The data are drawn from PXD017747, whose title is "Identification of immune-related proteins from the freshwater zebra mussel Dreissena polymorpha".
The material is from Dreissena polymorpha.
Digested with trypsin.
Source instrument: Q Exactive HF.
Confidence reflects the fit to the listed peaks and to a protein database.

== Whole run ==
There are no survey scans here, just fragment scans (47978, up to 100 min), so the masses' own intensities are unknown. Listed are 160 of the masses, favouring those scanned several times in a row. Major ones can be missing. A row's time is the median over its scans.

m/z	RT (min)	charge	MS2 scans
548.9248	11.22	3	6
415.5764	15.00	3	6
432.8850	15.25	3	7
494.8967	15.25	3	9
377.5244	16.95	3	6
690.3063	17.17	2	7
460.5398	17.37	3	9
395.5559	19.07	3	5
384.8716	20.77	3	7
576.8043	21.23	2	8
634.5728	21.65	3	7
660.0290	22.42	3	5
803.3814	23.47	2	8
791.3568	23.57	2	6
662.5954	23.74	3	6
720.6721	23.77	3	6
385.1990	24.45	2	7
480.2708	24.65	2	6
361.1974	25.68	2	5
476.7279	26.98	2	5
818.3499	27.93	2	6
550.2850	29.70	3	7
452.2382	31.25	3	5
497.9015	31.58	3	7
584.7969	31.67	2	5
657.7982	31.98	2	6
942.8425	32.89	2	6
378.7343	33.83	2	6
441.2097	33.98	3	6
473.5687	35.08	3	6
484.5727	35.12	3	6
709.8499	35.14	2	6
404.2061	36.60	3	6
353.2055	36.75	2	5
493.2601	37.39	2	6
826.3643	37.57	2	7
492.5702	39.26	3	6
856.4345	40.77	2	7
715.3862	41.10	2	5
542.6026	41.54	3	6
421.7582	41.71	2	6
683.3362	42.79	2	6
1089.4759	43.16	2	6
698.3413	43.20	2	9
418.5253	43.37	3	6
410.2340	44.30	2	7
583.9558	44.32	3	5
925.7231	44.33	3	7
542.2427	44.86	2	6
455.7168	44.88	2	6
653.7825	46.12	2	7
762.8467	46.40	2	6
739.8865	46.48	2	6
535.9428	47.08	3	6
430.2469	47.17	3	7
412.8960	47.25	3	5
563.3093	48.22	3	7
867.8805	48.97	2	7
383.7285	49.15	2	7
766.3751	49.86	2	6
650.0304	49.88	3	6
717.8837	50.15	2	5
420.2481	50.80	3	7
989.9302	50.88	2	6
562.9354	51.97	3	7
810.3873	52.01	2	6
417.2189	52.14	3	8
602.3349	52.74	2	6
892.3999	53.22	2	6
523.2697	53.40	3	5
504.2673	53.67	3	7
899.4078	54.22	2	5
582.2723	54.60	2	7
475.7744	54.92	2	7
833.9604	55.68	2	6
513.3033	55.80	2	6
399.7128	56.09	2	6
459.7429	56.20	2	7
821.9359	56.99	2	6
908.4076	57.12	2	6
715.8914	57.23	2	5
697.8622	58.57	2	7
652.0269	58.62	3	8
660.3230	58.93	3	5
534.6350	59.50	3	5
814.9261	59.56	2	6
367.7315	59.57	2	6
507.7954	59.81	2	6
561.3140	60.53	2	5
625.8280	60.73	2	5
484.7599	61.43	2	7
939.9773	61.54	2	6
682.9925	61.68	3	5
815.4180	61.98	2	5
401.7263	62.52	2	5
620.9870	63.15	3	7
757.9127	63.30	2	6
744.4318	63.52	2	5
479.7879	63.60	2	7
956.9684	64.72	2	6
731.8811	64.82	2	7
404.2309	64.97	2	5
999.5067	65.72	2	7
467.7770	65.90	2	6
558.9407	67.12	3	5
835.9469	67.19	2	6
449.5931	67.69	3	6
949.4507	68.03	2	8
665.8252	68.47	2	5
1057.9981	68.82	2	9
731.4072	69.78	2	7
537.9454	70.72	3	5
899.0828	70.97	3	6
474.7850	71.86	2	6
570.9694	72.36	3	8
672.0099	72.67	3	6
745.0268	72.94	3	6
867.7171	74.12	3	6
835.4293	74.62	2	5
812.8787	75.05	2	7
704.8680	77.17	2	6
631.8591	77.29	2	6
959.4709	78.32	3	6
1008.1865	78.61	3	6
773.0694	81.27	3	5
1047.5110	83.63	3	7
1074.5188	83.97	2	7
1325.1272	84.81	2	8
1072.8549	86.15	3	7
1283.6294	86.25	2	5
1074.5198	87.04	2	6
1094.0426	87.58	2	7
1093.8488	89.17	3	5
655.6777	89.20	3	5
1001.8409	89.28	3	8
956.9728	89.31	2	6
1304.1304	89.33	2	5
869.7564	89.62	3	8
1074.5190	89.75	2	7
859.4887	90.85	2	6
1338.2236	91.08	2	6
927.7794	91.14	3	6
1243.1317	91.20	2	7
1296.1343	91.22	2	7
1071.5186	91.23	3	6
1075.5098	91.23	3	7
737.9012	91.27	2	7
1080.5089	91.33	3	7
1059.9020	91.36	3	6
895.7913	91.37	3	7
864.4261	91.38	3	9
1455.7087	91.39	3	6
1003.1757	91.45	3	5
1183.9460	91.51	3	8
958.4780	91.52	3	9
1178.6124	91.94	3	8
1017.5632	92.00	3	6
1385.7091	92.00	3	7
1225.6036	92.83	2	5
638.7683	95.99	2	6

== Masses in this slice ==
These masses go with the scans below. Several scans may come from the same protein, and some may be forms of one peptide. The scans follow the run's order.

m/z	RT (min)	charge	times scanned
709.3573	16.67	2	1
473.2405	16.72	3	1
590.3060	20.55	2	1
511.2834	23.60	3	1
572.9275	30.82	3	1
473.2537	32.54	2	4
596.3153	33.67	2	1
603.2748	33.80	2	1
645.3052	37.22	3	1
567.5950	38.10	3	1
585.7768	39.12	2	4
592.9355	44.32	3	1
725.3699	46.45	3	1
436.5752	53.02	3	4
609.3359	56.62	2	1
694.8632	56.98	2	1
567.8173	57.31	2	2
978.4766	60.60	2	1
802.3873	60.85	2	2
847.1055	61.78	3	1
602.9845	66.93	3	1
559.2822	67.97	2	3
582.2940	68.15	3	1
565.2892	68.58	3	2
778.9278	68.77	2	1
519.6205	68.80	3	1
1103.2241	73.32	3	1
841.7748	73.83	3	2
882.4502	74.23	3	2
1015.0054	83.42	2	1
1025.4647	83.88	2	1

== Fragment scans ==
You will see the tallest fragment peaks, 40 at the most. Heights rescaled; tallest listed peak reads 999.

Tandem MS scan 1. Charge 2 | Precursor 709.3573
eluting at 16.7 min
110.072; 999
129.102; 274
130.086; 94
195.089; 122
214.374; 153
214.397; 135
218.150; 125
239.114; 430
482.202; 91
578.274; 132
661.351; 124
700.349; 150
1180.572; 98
Assigned peaks: y2 +AK 218.15 | y6 661.35 | b2 +HT 239.11 | b4 +QD 482.20 | y1-H2O 129.10 | y1-NH3 130.09 | p-H2O++ 700.35 | imm. H 110.07
Peptide call: HTQDFKTNEVAK [0.90]
Source protein: VWFD domain-containing protein (DPMN_105036, A0A9D4H8U5)

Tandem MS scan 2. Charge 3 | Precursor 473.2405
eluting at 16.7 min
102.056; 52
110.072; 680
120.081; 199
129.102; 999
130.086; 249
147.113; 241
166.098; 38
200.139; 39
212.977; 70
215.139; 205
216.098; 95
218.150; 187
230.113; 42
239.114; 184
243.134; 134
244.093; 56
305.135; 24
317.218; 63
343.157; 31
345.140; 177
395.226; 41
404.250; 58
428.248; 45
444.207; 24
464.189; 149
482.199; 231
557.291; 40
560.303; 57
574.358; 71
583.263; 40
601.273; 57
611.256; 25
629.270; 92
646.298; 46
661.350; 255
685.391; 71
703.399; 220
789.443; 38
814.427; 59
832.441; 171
The same neutral mass as scan 1, in a different charge state and at about the same time. Recurring here: scan 1's b2, b4, y2 and y6.
Assigned peaks: y1 +K 147.11 | y2 +A 218.15 | y3 +V 317.22 | y5 +NE 560.30 | y6 +T 661.35 | y7 +K 789.44 | y7++ 395.23 | b2 +HT 239.11 | b4 +QD 482.20 | b5 +F 629.27 | y1-H2O 129.10 | y1-NH3 130.09 | y2-H2O 200.14 | y4-H2O 428.25 | b4-H2O 464.19 | b5-H2O 611.26 | a5 601.27 | int(TN) 216.10 | int(TQ) 230.11 | int(QD) 244.09 | int(TQD) 345.14 | int(TNEV) 444.21 | imm. E 102.06 | imm. H 110.07 | imm. F 120.08
Peptide call: HTQDFKTNEVAK [0.99]
Source protein: VWFD domain-containing protein (DPMN_105036, A0A9D4H8U5)

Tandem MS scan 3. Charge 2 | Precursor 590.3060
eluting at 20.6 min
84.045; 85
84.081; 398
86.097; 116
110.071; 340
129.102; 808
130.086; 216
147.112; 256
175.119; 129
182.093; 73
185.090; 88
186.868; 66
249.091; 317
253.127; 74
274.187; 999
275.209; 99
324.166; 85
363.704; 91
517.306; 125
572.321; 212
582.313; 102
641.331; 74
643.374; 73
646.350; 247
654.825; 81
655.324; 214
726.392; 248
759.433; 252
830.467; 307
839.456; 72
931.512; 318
Assigned peaks: y1 +R 175.12 | y2 +V 274.19 | y4 +KD 517.31 | y5 +E 646.35 | y6 +I 759.43 | y7 +A 830.47 | y8 +T 931.51 | b2 +M[+15.9949]T 249.09 | b2-CH4SO 185.09 | imm. E-H2O 84.05 | imm. K-NH3 84.08 | imm. L/I 86.10
Peptide call: M[+15.9949]TTAIEKDVR [0.99]
Source protein: VWFD domain-containing protein (DPMN_105036, A0A9D4H8U5)

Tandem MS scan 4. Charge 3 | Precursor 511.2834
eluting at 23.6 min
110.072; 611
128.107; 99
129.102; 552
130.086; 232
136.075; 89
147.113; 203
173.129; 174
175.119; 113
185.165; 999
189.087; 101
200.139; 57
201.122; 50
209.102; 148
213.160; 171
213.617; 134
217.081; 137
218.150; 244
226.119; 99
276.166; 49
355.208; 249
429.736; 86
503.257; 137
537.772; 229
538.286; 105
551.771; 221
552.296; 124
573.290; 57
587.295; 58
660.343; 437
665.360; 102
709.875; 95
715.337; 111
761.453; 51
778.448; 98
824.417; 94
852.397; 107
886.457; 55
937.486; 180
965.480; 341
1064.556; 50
Assigned peaks: y1 +K 147.11 | y2 +A 218.15 | y3 +H 355.21 | y6 +RHL 761.45 | y11++ 660.34 | y12++ +V 709.88 | b2 +LV 213.16 | b9 1064.56 | y1-H2O 129.10 | y1-NH3 130.09 | y2-H2O 200.14 | y2-NH3 201.12 | y7-H2O++ 429.74 | a2 185.17 | int(SE-CO) 189.09 | int(HA) 209.10 | int(SE) 217.08 | imm. H 110.07
Peptide call: LVSELNDRHLHAK [0.99]
Source protein: VWFD domain-containing protein (DPMN_105036, A0A9D4H8U5)

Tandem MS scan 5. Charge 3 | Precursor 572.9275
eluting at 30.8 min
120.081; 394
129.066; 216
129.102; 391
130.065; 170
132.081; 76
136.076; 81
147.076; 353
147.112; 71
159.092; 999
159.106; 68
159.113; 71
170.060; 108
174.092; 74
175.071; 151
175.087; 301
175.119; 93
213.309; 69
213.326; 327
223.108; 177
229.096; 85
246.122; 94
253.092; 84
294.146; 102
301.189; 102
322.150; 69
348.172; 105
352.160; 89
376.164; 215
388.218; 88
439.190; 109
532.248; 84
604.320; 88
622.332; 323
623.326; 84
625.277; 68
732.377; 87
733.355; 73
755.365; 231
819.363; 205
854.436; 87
Assigned peaks: y1 +K 147.11 | y2 +M[+15.9949] 294.15 | y4 +TH 532.25 | y7 +ATD 819.36 | b2 +SS 175.07 | y1-H2O 129.10 | y7-CH4SO 755.37 | y8-CH4SO 854.44 | a2 147.08 | int(VDH) 352.16 | int(SVDH) 439.19 | imm. W 159.09
Peptide call: SSWSVDHVATDTHM[+15.9949]K [0.90]
Source protein: VWFD domain-containing protein (DPMN_105036, A0A9D4H8U5)

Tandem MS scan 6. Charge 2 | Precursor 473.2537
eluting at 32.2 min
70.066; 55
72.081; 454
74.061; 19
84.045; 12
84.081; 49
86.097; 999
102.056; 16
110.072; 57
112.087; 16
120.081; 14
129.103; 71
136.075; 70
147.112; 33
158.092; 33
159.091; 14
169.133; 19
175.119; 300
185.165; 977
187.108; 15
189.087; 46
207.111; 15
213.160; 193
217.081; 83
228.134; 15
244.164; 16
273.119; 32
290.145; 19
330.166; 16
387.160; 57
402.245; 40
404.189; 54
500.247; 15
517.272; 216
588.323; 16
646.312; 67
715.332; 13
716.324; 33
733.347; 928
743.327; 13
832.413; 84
Assigned peaks: y1 +R 175.12 | y2 +D 290.15 | y3 +N 404.19 | y4 +L 517.27 | y5 +E 646.31 | y6 +S 733.35 | y7 +V 832.41 | b2 +LV 213.16 | y1-NH3 158.09 | y2-NH3 273.12 | y3-NH3 387.16 | y4-NH3 500.25 | y6-H2O 715.33 | y6-NH3 716.32 | a2 185.17 | int(VS) 187.11 | int(SE-CO) 189.09 | int(SE) 217.08 | int(LN) 228.13 | int(SEL) 330.17 | imm. V 72.08 | imm. E-H2O 84.05 | imm. L/I 86.10 | imm. E 102.06 | imm. R-NH3 112.09
Peptide call: LVSELNDR [0.99]
Source protein: VWFD domain-containing protein (DPMN_105036, A0A9D4H8U5)

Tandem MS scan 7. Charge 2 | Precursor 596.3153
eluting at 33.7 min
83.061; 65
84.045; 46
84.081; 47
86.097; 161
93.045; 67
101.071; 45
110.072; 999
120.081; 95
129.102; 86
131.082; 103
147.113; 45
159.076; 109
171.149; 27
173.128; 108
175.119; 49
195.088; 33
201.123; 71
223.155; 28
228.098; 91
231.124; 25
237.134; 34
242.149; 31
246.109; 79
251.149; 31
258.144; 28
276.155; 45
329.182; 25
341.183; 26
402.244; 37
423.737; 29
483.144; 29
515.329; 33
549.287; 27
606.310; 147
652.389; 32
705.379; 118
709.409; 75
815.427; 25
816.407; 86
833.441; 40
Assigned peaks: y1 +K 147.11 | y2 +E 276.16 | y5 +SSV 549.29 | y6 +G 606.31 | y7 +V 705.38 | y8 +Q 833.44 | b2 +SA 159.08 | b3 +S 246.11 | y1-H2O 129.10 | y2-H2O 258.14 | y8-H2O 815.43 | y8-NH3 816.41 | b3-H2O 228.10 | b4-H2O 341.18 | a2 131.08 | int(SLQ) 329.18 | imm. E-H2O 84.05 | imm. K-NH3 84.08 | imm. L/I 86.10 | imm. Q 101.07
Peptide call: SASLQVGSSVEK [0.99]
Source protein: VWFD domain-containing protein (DPMN_105036, A0A9D4H8U5)

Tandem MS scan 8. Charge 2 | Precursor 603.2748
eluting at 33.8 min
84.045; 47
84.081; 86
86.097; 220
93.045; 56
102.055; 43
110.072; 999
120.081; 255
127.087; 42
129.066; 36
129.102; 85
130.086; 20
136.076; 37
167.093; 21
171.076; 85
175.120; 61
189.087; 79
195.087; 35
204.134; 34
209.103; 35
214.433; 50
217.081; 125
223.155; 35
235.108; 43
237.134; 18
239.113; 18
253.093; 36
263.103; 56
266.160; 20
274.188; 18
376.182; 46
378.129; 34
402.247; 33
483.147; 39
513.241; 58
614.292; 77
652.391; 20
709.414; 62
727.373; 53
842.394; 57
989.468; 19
Assigned peaks: y3 +NDK 376.18 | y4 +H 513.24 | y5 +T 614.29 | y6 +L 727.37 | y7 +D 842.39 | y8 +F 989.47 | b2 +TD 217.08 | y1-H2O 129.10 | y1-NH3 130.09 | a2 189.09 | int(DF-CO) 235.11 | int(TH) 239.11 | int(DF) 263.10 | int(DFD) 378.13 | imm. K-NH3 84.08 | imm. L/I 86.10 | imm. H 110.07 | imm. F 120.08
Peptide call: TDFDLTHNDK [0.99]
Source protein: VWFD domain-containing protein (DPMN_105036, A0A9D4H8U5)

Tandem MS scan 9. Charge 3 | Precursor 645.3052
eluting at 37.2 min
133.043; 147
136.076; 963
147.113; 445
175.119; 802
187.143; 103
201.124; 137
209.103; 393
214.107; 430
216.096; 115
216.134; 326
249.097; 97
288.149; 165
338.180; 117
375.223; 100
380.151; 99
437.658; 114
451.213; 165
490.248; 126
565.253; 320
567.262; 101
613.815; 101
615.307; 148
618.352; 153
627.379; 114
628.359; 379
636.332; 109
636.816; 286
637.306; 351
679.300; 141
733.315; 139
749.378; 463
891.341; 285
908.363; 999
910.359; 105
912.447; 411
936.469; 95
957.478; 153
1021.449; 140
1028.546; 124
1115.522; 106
Assigned peaks: y1 +K 147.11 | y3 +VE 375.22 | y4 +D 490.25 | y5 +K 618.35 | y6 +M 749.38 | y7 +Y 912.45 | b2 +RM 288.15 | b3 +Y 451.21 | b4 +N 565.25 | b5 +N 679.30 | b7 +ND 908.36 | b8 +L 1021.45 | b7-NH3 891.34 | imm. Y 136.08
Peptide call: RMYNNNDLYMKDVEK picked at isotope +1 [0.99]
Source protein: VWFD domain-containing protein (DPMN_105036, A0A9D4H8U5)

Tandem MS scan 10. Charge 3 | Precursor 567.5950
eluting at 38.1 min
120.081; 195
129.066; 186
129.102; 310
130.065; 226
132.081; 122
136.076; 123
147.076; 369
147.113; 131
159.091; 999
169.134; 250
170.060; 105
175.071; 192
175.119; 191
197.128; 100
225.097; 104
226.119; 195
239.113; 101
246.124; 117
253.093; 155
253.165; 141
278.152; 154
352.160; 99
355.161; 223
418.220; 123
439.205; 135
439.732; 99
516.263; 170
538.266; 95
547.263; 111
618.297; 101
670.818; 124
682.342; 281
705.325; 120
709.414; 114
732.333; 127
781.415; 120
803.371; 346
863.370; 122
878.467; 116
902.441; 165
Relative to scan 5, the neutral mass is about 16.00 Da lighter. The peaks in common include that scan's b2 and y1. Moved by the same mass: that scan's y2 to 278.15, y4 to 516.26, y7 to 803.37.
Assigned peaks: y1 +K 147.11 | y2 +M 278.15 | y4 +TH 516.26 | y6 +TD 732.33 | y7 +A 803.37 | y8 +V 902.44 | y12++ 670.82 | b2 +SS 175.07 | y1-H2O 129.10 | y11-H2O++ 618.30 | a2 147.08 | int(VDH) 352.16 | imm. W 159.09
Peptide call: SSWSVDHVATDTHMK [0.99]
Source protein: VWFD domain-containing protein (DPMN_105036, A0A9D4H8U5)

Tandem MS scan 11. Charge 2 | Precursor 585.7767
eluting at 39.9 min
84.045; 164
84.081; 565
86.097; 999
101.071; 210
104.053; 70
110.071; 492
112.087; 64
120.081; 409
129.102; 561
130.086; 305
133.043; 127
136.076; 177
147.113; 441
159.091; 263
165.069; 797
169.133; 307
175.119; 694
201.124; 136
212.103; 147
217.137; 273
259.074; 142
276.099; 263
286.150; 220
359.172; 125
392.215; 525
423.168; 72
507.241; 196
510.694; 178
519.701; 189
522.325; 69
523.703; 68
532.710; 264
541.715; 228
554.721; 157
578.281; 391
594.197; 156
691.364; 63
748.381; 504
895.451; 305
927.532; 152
Assigned peaks: y1 +K 147.11 | y4 +SGT 392.22 | y5 +D 507.24 | y6 +A 578.28 | y7 +L 691.36 | y8 +G 748.38 | y9 +F 895.45 | b2 +M[+15.9949]Q 276.10 | b3 +F 423.17 | y1-H2O 129.10 | y1-NH3 130.09 | b2-CH4SO 212.10 | b2-NH3 259.07 | b3-CH4SO 359.17 | imm. Q-NH3 84.05 | imm. K-NH3 84.08 | imm. L/I 86.10 | imm. Q 101.07 | imm. M 104.05 | imm. F 120.08
Peptide call: M[+15.9949]QFGLADSGTK [0.99]
Source protein: VWFD domain-containing protein (DPMN_105036, A0A9D4H8U5)

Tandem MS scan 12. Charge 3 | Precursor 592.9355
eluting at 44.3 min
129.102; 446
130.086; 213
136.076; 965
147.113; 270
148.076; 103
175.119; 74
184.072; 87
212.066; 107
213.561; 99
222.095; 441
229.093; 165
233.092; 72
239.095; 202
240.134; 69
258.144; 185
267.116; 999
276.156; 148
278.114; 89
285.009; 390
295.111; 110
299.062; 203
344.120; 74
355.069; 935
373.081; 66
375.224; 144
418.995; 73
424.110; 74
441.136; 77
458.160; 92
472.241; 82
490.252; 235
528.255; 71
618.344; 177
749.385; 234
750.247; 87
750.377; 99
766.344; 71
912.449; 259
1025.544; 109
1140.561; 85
Assigned peaks: y1 +K 147.11 | y2 +E 276.16 | y3 +V 375.22 | y4 +D 490.25 | y5 +K 618.34 | y6 +M 749.39 | y7 +Y 912.45 | y8 +L 1025.54 | y9 +D 1140.56 | b2 +MY 295.11 | y1-H2O 129.10 | y1-NH3 130.09 | y2-H2O 258.14 | y4-H2O 472.24 | a2 267.12 | int(NN) 229.09 | int(YN) 278.11 | int(NND) 344.12 | int(NNND) 458.16 | imm. Y 136.08
Peptide call: MYNNNDLYMKDVEK [0.99]
Source protein: VWFD domain-containing protein (DPMN_105036, A0A9D4H8U5)

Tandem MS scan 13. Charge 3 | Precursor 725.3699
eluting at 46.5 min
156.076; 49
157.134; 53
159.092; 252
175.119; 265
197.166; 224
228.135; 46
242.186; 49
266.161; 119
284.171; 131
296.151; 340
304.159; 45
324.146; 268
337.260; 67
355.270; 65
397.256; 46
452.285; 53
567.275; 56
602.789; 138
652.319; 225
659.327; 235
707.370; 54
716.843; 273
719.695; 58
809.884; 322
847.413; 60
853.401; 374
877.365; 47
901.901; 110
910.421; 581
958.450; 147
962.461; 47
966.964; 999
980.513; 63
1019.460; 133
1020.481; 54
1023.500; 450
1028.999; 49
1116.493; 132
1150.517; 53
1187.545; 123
Assigned peaks: y1 +R 175.12 | y5 659.33 | y9++ 567.28 | y10++ +A 602.79 | y11++ +V 652.32 | y12++ +E 716.84 | y13++ +W 809.88 | y14++ +S 853.40 | y15++ +N 910.42 | y16++ +L 966.96 | y17++ +L 1023.50 | b2 +KL 242.19 | b3 +L 355.27 | y9-NH3 1116.49 | y10-NH3 1187.55 | y15-NH3++ 901.90 | b3-H2O 337.26 | b4-NH3 452.29 | p-NH3+++ 719.70 | int(LN) 228.14 | imm. W 159.09
Peptide call: KLLNSWEVAGTC[+57.0215]RPQMQR [0.99]
Source protein: VWFD domain-containing protein (DPMN_105036, A0A9D4H8U5)

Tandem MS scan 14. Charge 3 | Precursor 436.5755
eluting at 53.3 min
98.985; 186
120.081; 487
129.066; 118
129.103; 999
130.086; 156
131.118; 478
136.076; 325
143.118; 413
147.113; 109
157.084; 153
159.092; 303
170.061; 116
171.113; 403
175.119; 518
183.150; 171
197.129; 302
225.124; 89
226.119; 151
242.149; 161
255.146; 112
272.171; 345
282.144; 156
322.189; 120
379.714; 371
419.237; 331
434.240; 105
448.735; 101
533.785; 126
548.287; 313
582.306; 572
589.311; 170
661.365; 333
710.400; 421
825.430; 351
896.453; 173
Assigned peaks: y1 +R 175.12 | y2 +P 272.17 | y3 +F 419.24 | y4 +Y 582.31 | y5 +K 710.40 | y6 +D 825.43 | y7 +A 896.45 | y7++ 448.74 | y9++ +GL 533.79 | b2 +LQ 242.15 | y2-NH3 255.15 | y10-NH3++ 589.31 | b2-NH3 225.12 | b3-NH3 282.14 | int(GL-CO) 143.12 | int(GL) 171.11 | imm. F 120.08 | imm. Y 136.08
Peptide call: LQGLADKYFPR [0.99]
Source protein: VWFD domain-containing protein (DPMN_105036, A0A9D4H8U5)

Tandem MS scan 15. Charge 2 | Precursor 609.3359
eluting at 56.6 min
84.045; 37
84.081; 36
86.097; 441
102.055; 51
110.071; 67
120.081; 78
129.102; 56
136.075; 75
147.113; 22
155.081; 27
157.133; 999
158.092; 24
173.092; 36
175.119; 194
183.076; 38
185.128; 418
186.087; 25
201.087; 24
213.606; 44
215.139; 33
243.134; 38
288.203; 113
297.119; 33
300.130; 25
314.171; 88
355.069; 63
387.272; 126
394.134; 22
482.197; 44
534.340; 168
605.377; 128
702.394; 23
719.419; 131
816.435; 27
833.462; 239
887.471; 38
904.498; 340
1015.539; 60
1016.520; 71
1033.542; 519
Assigned peaks: y1 +R 175.12 | y2 +I 288.20 | y3 +V 387.27 | y4 +F 534.34 | y5 +A 605.38 | y6 +N 719.42 | y7 +N 833.46 | y8 +A 904.50 | y9 +E 1033.54 | b2 +AI 185.13 | b3 +E 314.17 | y1-NH3 158.09 | y6-NH3 702.39 | y7-NH3 816.44 | y8-NH3 887.47 | y9-H2O 1015.54 | y9-NH3 1016.52 | a2 157.13 | int(EA-CO) 173.09 | int(EA-H2O) 183.08 | int(AN) 186.09 | int(EA) 201.09 | int(IE-CO) 215.14 | int(IE) 243.13 | int(ANN) 300.13 | imm. E-H2O 84.05 | imm. L/I 86.10 | imm. E 102.06 | imm. F 120.08
Peptide call: AIEANNAFVIR [0.99]
Source protein: VWFD domain-containing protein (DPMN_105036, A0A9D4H8U5)

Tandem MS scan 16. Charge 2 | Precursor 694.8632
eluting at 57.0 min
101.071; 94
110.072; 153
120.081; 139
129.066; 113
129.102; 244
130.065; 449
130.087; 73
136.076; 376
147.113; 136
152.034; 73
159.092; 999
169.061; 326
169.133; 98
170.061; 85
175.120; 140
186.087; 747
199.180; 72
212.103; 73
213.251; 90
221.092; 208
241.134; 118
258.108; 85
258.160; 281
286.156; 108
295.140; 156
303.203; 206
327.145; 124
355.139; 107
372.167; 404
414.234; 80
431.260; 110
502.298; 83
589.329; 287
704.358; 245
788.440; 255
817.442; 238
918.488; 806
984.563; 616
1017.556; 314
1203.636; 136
Assigned peaks: y1 +K 147.11 | y3 +GV 303.20 | y4 +Q 431.26 | y5 +A 502.30 | y6 +S 589.33 | y7 +D 704.36 | y8 +L 817.44 | y9 +T 918.49 | y10 +V 1017.56 | y11 +W 1203.64 | b2 +GQ 186.09 | b3 +W 372.17 | y1-H2O 129.10 | y1-NH3 130.09 | y4-NH3 414.23 | b2-NH3 169.06 | b3-NH3 355.14 | int(WV-CO) 258.16 | int(WV) 286.16 | imm. Q 101.07 | imm. W 159.09
Peptide call: GQWVTLDSAQGVK [0.99]
Source protein: VWFD domain-containing protein (DPMN_105036, A0A9D4H8U5)

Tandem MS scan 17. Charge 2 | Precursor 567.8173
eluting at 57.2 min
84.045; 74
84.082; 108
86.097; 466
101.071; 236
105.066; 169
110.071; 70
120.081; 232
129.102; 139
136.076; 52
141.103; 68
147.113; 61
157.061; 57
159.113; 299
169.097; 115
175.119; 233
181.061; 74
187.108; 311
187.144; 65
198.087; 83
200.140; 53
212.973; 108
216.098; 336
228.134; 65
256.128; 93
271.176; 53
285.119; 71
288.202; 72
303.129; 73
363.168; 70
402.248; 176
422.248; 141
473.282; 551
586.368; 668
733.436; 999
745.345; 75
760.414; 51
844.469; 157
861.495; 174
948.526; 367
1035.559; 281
Assigned peaks: y1 +R 175.12 | y2 +I 288.20 | y3 +N 402.25 | y4 +A 473.28 | y5 +L 586.37 | y6 +F 733.44 | y7 +Q 861.50 | y8 +S 948.53 | y9 +S 1035.56 | b2 +VS 187.11 | y2-NH3 271.18 | y7-NH3 844.47 | b2-H2O 169.10 | b3-H2O 256.13 | a2 159.11 | int(SQ-H2O) 198.09 | int(NI-CO) 200.14 | int(SQ) 216.10 | int(NI) 228.13 | int(SSQ-H2O) 285.12 | int(SSQ) 303.13 | int(SQF) 363.17 | imm. Q-NH3 84.05 | imm. L/I 86.10 | imm. Q 101.07 | imm. F 120.08
Peptide call: VSSQFLANIR [0.99]
Source protein: VWFD domain-containing protein (DPMN_105036, A0A9D4H8U5)

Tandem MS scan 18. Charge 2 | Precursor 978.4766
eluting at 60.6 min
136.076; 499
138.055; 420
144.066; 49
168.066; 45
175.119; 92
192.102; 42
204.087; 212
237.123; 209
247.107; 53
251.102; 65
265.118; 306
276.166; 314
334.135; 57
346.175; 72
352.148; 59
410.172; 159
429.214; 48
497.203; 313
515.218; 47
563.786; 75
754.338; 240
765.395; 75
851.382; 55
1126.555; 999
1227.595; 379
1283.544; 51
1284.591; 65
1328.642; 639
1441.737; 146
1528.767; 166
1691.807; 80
Assigned peaks: y1 +R 175.12 | y2 +T 276.17 | y6 754.34 | y9 +PFK 1126.56 | y9++ 563.79 | y10 +T 1227.60 | y11 +T 1328.64 | y12 +I 1441.74 | y13 +S 1528.77 | b2 +YT 265.12 | b4 +YS 515.22 | b2-H2O 247.11 | b3-H2O 410.17 | b4-H2O 497.20 | a2 237.12 | int(YS) 251.10 | int(TPF) 346.18 | int(TYS) 352.15 | imm. Y 136.08
Peptide call: YTYSITTPFKGYEETR [0.99]
Source protein: VWFD domain-containing protein (DPMN_105036, A0A9D4H8U5)

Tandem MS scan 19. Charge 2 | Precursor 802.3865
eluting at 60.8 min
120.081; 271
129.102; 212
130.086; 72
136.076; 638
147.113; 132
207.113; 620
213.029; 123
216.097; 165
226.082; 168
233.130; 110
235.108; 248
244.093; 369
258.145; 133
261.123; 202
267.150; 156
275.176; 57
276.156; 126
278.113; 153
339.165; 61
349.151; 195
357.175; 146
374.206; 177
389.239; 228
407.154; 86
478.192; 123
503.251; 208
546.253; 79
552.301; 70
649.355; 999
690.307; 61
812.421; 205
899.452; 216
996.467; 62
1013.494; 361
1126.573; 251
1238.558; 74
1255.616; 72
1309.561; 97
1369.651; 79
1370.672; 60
Assigned peaks: y1 +K 147.11 | y2 +E 276.16 | y3 +L 389.24 | y4 +Y 552.30 | y5 +P 649.36 | y6 +Y 812.42 | y7 +S 899.45 | y8 +N 1013.49 | y9 +L 1126.57 | y10 +E 1255.62 | y11 +N 1369.65 | b2 +AY 235.11 | b3 +N 349.15 | b4 +E 478.19 | y1-H2O 129.10 | y1-NH3 130.09 | y2-H2O 258.15 | y8-NH3 996.47 | a2 207.11 | int(NE-CO) 216.10 | int(NE-H2O) 226.08 | int(YP-CO) 233.13 | int(NE) 244.09 | int(YP) 261.12 | int(YN) 278.11 | int(NEL-H2O) 339.17 | int(NEL) 357.18 | int(PYL) 374.21 | int(YNE) 407.15 | int(PYLE) 503.25 | imm. Y 136.08
Peptide call: AYNELNSYPYLEK [0.99]
Source protein: VWFD domain-containing protein (DPMN_105036, A0A9D4H8U5)

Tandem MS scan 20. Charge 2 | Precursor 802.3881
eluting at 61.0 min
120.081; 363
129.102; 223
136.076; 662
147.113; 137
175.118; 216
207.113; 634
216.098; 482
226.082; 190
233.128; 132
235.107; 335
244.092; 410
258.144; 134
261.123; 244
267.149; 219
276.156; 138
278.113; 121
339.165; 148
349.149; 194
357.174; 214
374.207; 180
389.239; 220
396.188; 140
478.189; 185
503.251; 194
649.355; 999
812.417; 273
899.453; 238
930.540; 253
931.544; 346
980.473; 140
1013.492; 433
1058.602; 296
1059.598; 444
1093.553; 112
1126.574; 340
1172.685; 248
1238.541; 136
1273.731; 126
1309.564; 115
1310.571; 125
Same precursor as scan 19 and at about the same time. Shared peaks include that scan's y1, y2, y3, y5, y6, y7, y8 and y9.
Assigned peaks: y1 +K 147.11 | y2 +E 276.16 | y3 +L 389.24 | y5 +PY 649.36 | y6 +Y 812.42 | y7 +S 899.45 | y8 +N 1013.49 | y9 +L 1126.57 | b2 +AY 235.11 | b3 +N 349.15 | b4 +E 478.19 | y1-H2O 129.10 | y2-H2O 258.14 | a2 207.11 | int(NE-CO) 216.10 | int(NE-H2O) 226.08 | int(YP-CO) 233.13 | int(NE) 244.09 | int(YP) 261.12 | int(YN) 278.11 | int(NEL-H2O) 339.17 | int(NEL) 357.17 | int(PYL) 374.21 | int(PYLE) 503.25 | imm. Y 136.08
Peptide call: AYNELNSYPYLEK [0.99]
Source protein: VWFD domain-containing protein (DPMN_105036, A0A9D4H8U5)

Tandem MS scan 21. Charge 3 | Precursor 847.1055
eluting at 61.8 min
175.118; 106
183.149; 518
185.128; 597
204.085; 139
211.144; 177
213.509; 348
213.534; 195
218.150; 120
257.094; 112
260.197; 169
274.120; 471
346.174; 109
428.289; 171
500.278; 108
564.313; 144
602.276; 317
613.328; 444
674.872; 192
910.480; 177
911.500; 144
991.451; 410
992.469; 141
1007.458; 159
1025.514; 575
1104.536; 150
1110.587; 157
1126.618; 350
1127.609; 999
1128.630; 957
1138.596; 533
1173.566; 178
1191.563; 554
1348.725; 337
Assigned peaks: y2 +IK 260.20 | y7 910.48 | y8 +D 1025.51 | y9 +I 1138.60 | y11 +PI 1348.73 | y11++ 674.87 | b2 +AI 185.13 | b9 991.45 | b10 +L 1104.54 | b11 +S 1191.56 | y4-H2O 500.28 | b11-H2O 1173.57
Peptide call: AIASSM[+15.9949]REELSPIIDTYKEEIK [0.90]
Source protein: VWFD domain-containing protein (DPMN_105036, A0A9D4H8U5)

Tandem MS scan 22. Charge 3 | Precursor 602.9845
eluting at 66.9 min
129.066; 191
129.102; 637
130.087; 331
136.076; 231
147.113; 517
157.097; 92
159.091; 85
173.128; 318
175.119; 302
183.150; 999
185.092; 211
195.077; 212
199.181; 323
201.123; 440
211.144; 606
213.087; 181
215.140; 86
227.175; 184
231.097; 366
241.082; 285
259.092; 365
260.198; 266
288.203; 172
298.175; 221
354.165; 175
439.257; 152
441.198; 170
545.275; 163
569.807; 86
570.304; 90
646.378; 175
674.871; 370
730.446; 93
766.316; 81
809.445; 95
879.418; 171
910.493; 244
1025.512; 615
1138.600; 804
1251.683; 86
Compared with scan 21, the neutral mass is about 732.36 Da lighter. Shared peaks include that scan's y2, y7, y8, y9 and y11++. Moved by the same mass: scan 21's b9 to 259.09 (b2 here).
Assigned peaks: y1 +K 147.11 | y2 +I 260.20 | y5 +KEE 646.38 | y6 +Y 809.45 | y7 +T 910.49 | y8 +D 1025.51 | y9 +I 1138.60 | y9++ 569.81 | y10 +I 1251.68 | y11++ +P 674.87 | b2 +EE 259.09 | y1-H2O 129.10 | y1-NH3 130.09 | b2-H2O 241.08 | b3-H2O 354.17 | b4-H2O 441.20 | a2 231.10 | int(SP-CO) 157.10 | int(LS-CO) 173.13 | int(PI-CO) 183.15 | int(SP) 185.09 | int(II-CO) 199.18 | int(LS) 201.12 | int(PI) 211.14 | int(II) 227.18 | int(LSP) 298.18 | int(PIID) 439.26 | imm. Y 136.08 | y9++ isotope 570.30
Peptide call: EELSPIIDTYKEEIK [0.99]
Source protein: VWFD domain-containing protein (DPMN_105036, A0A9D4H8U5)

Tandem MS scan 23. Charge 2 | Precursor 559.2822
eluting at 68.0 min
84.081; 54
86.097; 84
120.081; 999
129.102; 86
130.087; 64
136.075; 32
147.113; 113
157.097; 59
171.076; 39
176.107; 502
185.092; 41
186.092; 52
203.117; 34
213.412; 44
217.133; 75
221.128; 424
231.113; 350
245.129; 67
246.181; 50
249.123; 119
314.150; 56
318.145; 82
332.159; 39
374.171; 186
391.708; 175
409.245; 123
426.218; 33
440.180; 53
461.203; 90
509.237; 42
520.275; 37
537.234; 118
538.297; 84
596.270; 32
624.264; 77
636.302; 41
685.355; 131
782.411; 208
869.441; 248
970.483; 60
Assigned peaks: y1 +K 147.11 | y2 +V 246.18 | y3 +Y 409.25 | y5 +FE 685.36 | y6 +P 782.41 | y6++ 391.71 | y7 +S 869.44 | y8 +T 970.48 | b2 +FT 249.12 | y1-H2O 129.10 | y1-NH3 130.09 | y4-H2O 520.28 | y7-H2O++ 426.22 | b2-H2O 231.11 | b3-H2O 318.15 | a2 221.13 | int(SP-CO) 157.10 | int(SP) 185.09 | int(PF-CO) 217.13 | int(PF) 245.13 | int(SPF-H2O) 314.15 | int(SPF) 332.16 | int(PFE) 374.17 | int(FEY) 440.18 | int(SPFE) 461.20 | int(PFEY) 537.23 | int(PFEYV) 636.30 | imm. K-NH3 84.08 | imm. F 120.08 | imm. Y 136.08
Peptide call: FTSPFEYVK [0.99]
Source protein: VWFD domain-containing protein (DPMN_105036, A0A9D4H8U5)

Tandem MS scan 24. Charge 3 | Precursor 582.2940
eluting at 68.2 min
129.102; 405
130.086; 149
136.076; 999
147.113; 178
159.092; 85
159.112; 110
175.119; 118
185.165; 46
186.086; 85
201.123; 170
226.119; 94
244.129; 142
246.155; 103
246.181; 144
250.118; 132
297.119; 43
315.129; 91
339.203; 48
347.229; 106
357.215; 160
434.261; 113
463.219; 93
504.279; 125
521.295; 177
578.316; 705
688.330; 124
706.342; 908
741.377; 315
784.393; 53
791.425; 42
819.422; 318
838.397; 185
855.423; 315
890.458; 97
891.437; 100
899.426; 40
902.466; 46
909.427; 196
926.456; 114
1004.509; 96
Assigned peaks: y1 +K 147.11 | y2 +V 246.18 | y3 +T 347.23 | y4 +S 434.26 | y5 +S 521.30 | y6 +G 578.32 | y7 +Y 741.38 | y8 +N 855.42 | y9 +A 926.46 | b2 +KD 244.13 | b3 +L 357.22 | b4 +F 504.28 | b6 +SD 706.34 | b7 +I 819.42 | b8 +A 890.46 | b9 +N 1004.51 | y1-H2O 129.10 | y1-NH3 130.09 | y8-NH3 838.40 | y9-NH3 909.43 | b2-H2O 226.12 | b3-H2O 339.20 | b6-H2O 688.33 | a7 791.43 | int(AN) 186.09 | int(TV) 201.12 | int(DLFS) 463.22 | imm. Y 136.08
Peptide call: KDLFSDIANYGSSTVK [0.99]
Source protein: VWFD domain-containing protein (DPMN_105036, A0A9D4H8U5)

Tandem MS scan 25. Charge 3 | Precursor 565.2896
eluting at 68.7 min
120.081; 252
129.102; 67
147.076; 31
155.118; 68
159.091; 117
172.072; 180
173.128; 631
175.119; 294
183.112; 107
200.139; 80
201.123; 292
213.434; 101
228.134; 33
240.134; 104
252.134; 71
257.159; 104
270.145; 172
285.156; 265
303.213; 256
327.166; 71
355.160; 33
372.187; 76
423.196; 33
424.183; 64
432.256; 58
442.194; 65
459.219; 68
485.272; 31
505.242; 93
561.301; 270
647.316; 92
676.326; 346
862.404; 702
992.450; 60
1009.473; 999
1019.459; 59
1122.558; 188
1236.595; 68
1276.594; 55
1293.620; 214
Assigned peaks: y1 +R 175.12 | y2 +K 303.21 | y3 +E 432.26 | y4 +E 561.30 | y5 +D 676.33 | y6 +W 862.40 | y7 +F 1009.47 | y7++ 505.24 | y8 +I 1122.56 | y9 +N 1236.60 | y10 +G 1293.62 | y10++ 647.32 | b2 +IS 201.12 | y6-NH3++ 423.20 | y7-NH3 992.45 | y10-NH3 1276.59 | b2-H2O 183.11 | b3-H2O 270.15 | a2 173.13 | int(GN) 172.07 | int(NI-CO) 200.14 | int(NI) 228.13 | int(LGN) 285.16 | int(SLGN) 372.19 | imm. F 120.08 | imm. W 159.09
Peptide call: ISSLGNIFWDEEKR [0.99]
Source protein: VWFD domain-containing protein (DPMN_105036, A0A9D4H8U5)

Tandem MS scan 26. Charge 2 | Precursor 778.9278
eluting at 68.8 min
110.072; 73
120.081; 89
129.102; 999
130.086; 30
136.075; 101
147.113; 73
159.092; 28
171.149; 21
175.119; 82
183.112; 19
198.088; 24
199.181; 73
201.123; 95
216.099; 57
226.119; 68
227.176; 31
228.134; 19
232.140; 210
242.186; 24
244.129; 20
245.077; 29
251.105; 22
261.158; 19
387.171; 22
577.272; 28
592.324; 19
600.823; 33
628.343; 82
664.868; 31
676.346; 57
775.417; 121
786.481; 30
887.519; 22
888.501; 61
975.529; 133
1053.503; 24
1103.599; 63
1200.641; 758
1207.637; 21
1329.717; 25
Assigned peaks: y1 +R 175.12 | y2 +G 232.14 | y5 +MVD 577.27 | y6 +V 676.35 | y7 +V 775.42 | y8 +I 888.50 | y9 +S 975.53 | y10 +Q 1103.60 | y11 +P 1200.64 | y11++ 600.82 | y12++ +K 664.87 | a2 201.12 | int(QS-H2O) 198.09 | int(QS) 216.10 | int(PQ) 226.12 | int(LK) 242.19
Peptide call: DLKPQSIVVMVDGR [0.99]
Source protein: VWFD domain-containing protein (DPMN_105036, A0A9D4H8U5)

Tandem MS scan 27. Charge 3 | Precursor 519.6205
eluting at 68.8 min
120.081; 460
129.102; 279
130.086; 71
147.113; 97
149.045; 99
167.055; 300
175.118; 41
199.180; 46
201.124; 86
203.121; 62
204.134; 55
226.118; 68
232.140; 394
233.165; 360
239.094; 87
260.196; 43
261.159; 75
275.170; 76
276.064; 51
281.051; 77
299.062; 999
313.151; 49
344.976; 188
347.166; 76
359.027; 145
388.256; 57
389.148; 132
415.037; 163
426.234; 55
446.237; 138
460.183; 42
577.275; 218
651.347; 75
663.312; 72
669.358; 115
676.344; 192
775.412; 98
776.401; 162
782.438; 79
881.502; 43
The same neutral mass as scan 26, at another charge and at about the same time. Recurring here: that scan's y1, y2, y5, y6 and y7.
Assigned peaks: y1 +R 175.12 | y2 +G 232.14 | y3 +D 347.17 | y4 +V 446.24 | y5 +M 577.28 | y6 +V 676.34 | y7 +V 775.41 | b6 669.36 | b7 +I 782.44 | b8 +V 881.50 | b6-H2O 651.35 | a2 201.12 | int(PQS) 313.15 | int(PQSI) 426.23
Peptide call: DLKPQSIVVMVDGR [0.99]
Source protein: VWFD domain-containing protein (DPMN_105036, A0A9D4H8U5)

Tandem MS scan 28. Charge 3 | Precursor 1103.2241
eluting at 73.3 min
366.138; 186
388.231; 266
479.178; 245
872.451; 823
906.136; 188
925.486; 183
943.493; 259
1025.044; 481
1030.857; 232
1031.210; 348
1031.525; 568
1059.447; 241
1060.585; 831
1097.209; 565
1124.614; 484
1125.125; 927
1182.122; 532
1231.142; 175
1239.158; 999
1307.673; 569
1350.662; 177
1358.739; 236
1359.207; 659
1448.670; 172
Assigned peaks: y3 +NVR 388.23 | y18++ 1025.04 | y19++ +A 1060.59 | y20++ +K 1124.61 | y21++ +D 1182.12 | y22++ +N 1239.16 | y23++ +H 1307.67 | y27+++ 1030.86 | b4 479.18 | b9 1059.45 | p-NH3+++ 1097.21 | y20++ isotope 1125.13
Peptide call: TDFDLTHNDKASIVNAVVATPFNRYENVR picked at isotope +1 [0.90]
Source protein: VWFD domain-containing protein (DPMN_105036, A0A9D4H8U5)

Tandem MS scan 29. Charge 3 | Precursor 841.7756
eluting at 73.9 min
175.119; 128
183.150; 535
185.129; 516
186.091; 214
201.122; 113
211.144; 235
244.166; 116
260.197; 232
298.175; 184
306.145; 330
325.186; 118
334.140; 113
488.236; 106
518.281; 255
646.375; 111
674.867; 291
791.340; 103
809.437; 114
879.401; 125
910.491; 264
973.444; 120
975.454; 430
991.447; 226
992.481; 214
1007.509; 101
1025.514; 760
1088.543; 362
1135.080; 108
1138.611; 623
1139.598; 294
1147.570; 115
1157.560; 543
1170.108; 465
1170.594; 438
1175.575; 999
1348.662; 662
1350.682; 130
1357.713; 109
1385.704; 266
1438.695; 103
Against scan 21, the neutral mass is about 15.99 Da lighter. The peaks in common include scan 21's b2, y2, y7, y8, y9 and y11++. Moved by the same mass: scan 21's b9 to 975.45, b10 to 1088.54, b11 to 1175.58.
Assigned peaks: y2 +IK 260.20 | y4 +EE 518.28 | y5 +K 646.38 | y6 +Y 809.44 | y7 +T 910.49 | y8 +D 1025.51 | y9 +I 1138.61 | y11++ +PI 674.87 | y20++ 1170.11 | b2 +AI 185.13 | b9 975.45 | b9++ 488.24 | b10 +L 1088.54 | b11 +S 1175.58 | b13 +PI 1385.70 | y8-H2O 1007.51 | b4-H2O 325.19 | b11-H2O 1157.56 | a11 1147.57 | a13 1357.71 | int(PI-CO) 183.15 | int(LS) 201.12 | int(PI) 211.14 | int(LSP) 298.18
Peptide call: AIASSMREELSPIIDTYKEEIK [0.99]
Source protein: VWFD domain-containing protein (DPMN_105036, A0A9D4H8U5)

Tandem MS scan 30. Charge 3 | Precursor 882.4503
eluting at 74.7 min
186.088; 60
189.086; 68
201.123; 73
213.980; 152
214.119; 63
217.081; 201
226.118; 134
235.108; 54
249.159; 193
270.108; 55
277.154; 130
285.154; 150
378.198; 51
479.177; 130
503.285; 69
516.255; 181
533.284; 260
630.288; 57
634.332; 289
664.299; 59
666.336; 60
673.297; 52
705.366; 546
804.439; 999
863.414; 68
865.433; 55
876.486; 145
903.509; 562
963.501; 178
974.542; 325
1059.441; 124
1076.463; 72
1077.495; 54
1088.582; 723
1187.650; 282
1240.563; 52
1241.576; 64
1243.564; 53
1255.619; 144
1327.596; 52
Assigned peaks: y4 533.28 | y5 +T 634.33 | y6 +A 705.37 | y7 +V 804.44 | y8 +V 903.51 | y9 +A 974.54 | y10 +N 1088.58 | y11 +V 1187.65 | b2 +TD 217.08 | b4 +FD 479.18 | b9 1059.44 | b12++ +KAS 673.30 | y4-NH3 516.26 | b11-H2O 1240.56 | b12-H2O 1327.60 | b12-H2O++ 664.30 | b16-NH3++ 863.41 | a2 189.09 | int(NA) 186.09 | int(SI) 201.12 | int(VN) 214.12 | int(VNA) 285.15 | b11-H2O isotope 1241.58
Peptide call: TDFDLTHNDKASIVNAVVATPFNR [0.99]
Source protein: VWFD domain-containing protein (DPMN_105036, A0A9D4H8U5)

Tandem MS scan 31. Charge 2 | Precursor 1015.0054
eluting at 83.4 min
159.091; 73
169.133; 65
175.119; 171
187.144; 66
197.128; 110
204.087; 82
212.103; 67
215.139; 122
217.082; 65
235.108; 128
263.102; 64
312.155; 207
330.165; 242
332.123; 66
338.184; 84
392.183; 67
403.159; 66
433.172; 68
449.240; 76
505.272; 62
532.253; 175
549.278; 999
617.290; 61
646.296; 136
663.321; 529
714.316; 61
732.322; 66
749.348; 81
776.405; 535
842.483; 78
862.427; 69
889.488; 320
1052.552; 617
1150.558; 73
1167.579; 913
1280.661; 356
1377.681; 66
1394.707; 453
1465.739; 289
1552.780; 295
Assigned peaks: y1 +R 175.12 | y2 +Y 338.18 | y4 +PN 549.28 | y5 +N 663.32 | y6 +L 776.41 | y7 +I 889.49 | y8 +Y 1052.55 | y9 +D 1167.58 | y10 +I 1280.66 | y11 +N 1394.71 | y12 +A 1465.74 | y13 +S 1552.78 | b2 +LT 215.14 | b3 +D 330.17 | b7 749.35 | b8 +I 862.43 | y4-NH3 532.25 | y5-NH3 646.30 | y9-NH3 1150.56 | y11-NH3 1377.68 | b2-H2O 197.13 | b3-H2O 312.16 | b6-H2O 617.29 | b7-NH3 732.32 | a2 187.14 | int(NP) 212.10 | int(TD) 217.08 | int(FS) 235.11 | int(DF) 263.10 | int(IDY) 392.18
Peptide call: LTDFSANIDYILNPNYR [0.99]
Source protein: VWFD domain-containing protein (DPMN_105036, A0A9D4H8U5)

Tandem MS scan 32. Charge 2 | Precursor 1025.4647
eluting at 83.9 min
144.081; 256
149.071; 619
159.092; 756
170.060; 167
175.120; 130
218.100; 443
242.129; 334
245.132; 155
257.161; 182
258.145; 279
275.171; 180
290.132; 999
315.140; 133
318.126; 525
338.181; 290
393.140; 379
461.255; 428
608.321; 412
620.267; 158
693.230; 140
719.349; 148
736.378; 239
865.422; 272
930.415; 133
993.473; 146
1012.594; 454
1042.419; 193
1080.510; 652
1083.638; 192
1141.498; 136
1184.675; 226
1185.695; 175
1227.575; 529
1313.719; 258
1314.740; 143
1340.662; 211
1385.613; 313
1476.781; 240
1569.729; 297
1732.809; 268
Assigned peaks: y2 +QK 275.17 | y3 +W 461.26 | y4 +F 608.32 | y5 +Q 736.38 | y6 +E 865.42 | y7 +Q 993.47 | y8 +S 1080.51 | y9 +F 1227.58 | y10 +L 1340.66 | y13 +GGD 1569.73 | y14 +Y 1732.81 | b2 +WM 318.13 | y2-H2O 257.16 | y2-NH3 258.15 | y5-NH3 719.35 | a2 290.13 | int(YGGD) 393.14 | imm. W 159.09
Peptide call: WMYGGDLFSQEQFWQK [0.99]
Source protein: VWFD domain-containing protein (DPMN_105036, A0A9D4H8U5)
Probably mixed in: TMHGGFLEGPISEGIYPFVSEVNC[+57.0215]DYR, 3+, precursor 1025.47. Ions: y1 175.12 | y2 338.18 | b9 930.42 | y8 1042.42 | y9 1141.50 | y11 1385.61

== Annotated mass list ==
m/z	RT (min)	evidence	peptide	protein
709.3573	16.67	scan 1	HTQDFKTNEVAK	VWFD domain-containing protein (A0A9D4H8U5)
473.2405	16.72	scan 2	HTQDFKTNEVAK	VWFD domain-containing protein (A0A9D4H8U5)
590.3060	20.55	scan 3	M[+15.9949]TTAIEKDVR	VWFD domain-containing protein (A0A9D4H8U5)
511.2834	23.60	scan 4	LVSELNDRHLHAK	VWFD domain-containing protein (A0A9D4H8U5)
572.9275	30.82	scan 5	SSWSVDHVATDTHM[+15.9949]K	VWFD domain-containing protein (A0A9D4H8U5)
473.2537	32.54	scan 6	LVSELNDR	VWFD domain-containing protein (A0A9D4H8U5)
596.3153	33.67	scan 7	SASLQVGSSVEK	VWFD domain-containing protein (A0A9D4H8U5)
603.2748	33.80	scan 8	TDFDLTHNDK	VWFD domain-containing protein (A0A9D4H8U5)
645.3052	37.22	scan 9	RMYNNNDLYMKDVEK picked at isotope +1	VWFD domain-containing protein (A0A9D4H8U5)
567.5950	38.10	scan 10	SSWSVDHVATDTHMK	VWFD domain-containing protein (A0A9D4H8U5)
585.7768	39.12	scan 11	M[+15.9949]QFGLADSGTK	VWFD domain-containing protein (A0A9D4H8U5)
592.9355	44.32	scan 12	MYNNNDLYMKDVEK	VWFD domain-containing protein (A0A9D4H8U5)
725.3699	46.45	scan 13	KLLNSWEVAGTC[+57.0215]RPQMQR	VWFD domain-containing protein (A0A9D4H8U5)
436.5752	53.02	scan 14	LQGLADKYFPR	VWFD domain-containing protein (A0A9D4H8U5)
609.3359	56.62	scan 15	AIEANNAFVIR	VWFD domain-containing protein (A0A9D4H8U5)
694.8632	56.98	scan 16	GQWVTLDSAQGVK	VWFD domain-containing protein (A0A9D4H8U5)
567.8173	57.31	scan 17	VSSQFLANIR	VWFD domain-containing protein (A0A9D4H8U5)
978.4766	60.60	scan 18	YTYSITTPFKGYEETR	VWFD domain-containing protein (A0A9D4H8U5)
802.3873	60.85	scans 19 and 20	AYNELNSYPYLEK	VWFD domain-containing protein (A0A9D4H8U5)
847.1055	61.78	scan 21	AIASSM[+15.9949]REELSPIIDTYKEEIK	VWFD domain-containing protein (A0A9D4H8U5)
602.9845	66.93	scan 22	EELSPIIDTYKEEIK	VWFD domain-containing protein (A0A9D4H8U5)
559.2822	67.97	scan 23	FTSPFEYVK	VWFD domain-containing protein (A0A9D4H8U5)
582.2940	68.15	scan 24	KDLFSDIANYGSSTVK	VWFD domain-containing protein (A0A9D4H8U5)
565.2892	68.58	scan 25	ISSLGNIFWDEEKR	VWFD domain-containing protein (A0A9D4H8U5)
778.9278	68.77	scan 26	DLKPQSIVVMVDGR	VWFD domain-containing protein (A0A9D4H8U5)
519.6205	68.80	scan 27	DLKPQSIVVMVDGR	VWFD domain-containing protein (A0A9D4H8U5)
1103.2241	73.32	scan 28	TDFDLTHNDKASIVNAVVATPFNRYENVR picked at isotope +1	VWFD domain-containing protein (A0A9D4H8U5)
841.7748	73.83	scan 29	AIASSMREELSPIIDTYKEEIK	VWFD domain-containing protein (A0A9D4H8U5)
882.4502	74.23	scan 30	TDFDLTHNDKASIVNAVVATPFNR	VWFD domain-containing protein (A0A9D4H8U5)
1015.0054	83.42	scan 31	LTDFSANIDYILNPNYR	VWFD domain-containing protein (A0A9D4H8U5)
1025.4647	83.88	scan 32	WMYGGDLFSQEQFWQK	VWFD domain-containing protein (A0A9D4H8U5)

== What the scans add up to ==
- Scans 1, 2, 3, 4, 5, 6, 7, 8, 9, 10, 11, 12, 13, 14, 15, 16, 17, 18, 19, 20, 21, 22, 23, 24, 25, 26, 27, 28, 29, 30, 31 and 32: 27 peptides of VWFD domain-containing protein (DPMN_105036, A0A9D4H8U5). These scans cover residues 4-32, 94-110, 130-139, 147-168, 255-270, 273-288, 421-429, 581-591, 622-635, 773-787, 829-840, 923-935, 940-955, 982-1003, 1018-1032, 1041-1051, 1066-1078, 1318-1328, 1406-1419, 1451-1463 and 1513-1530 of its 1910 residues.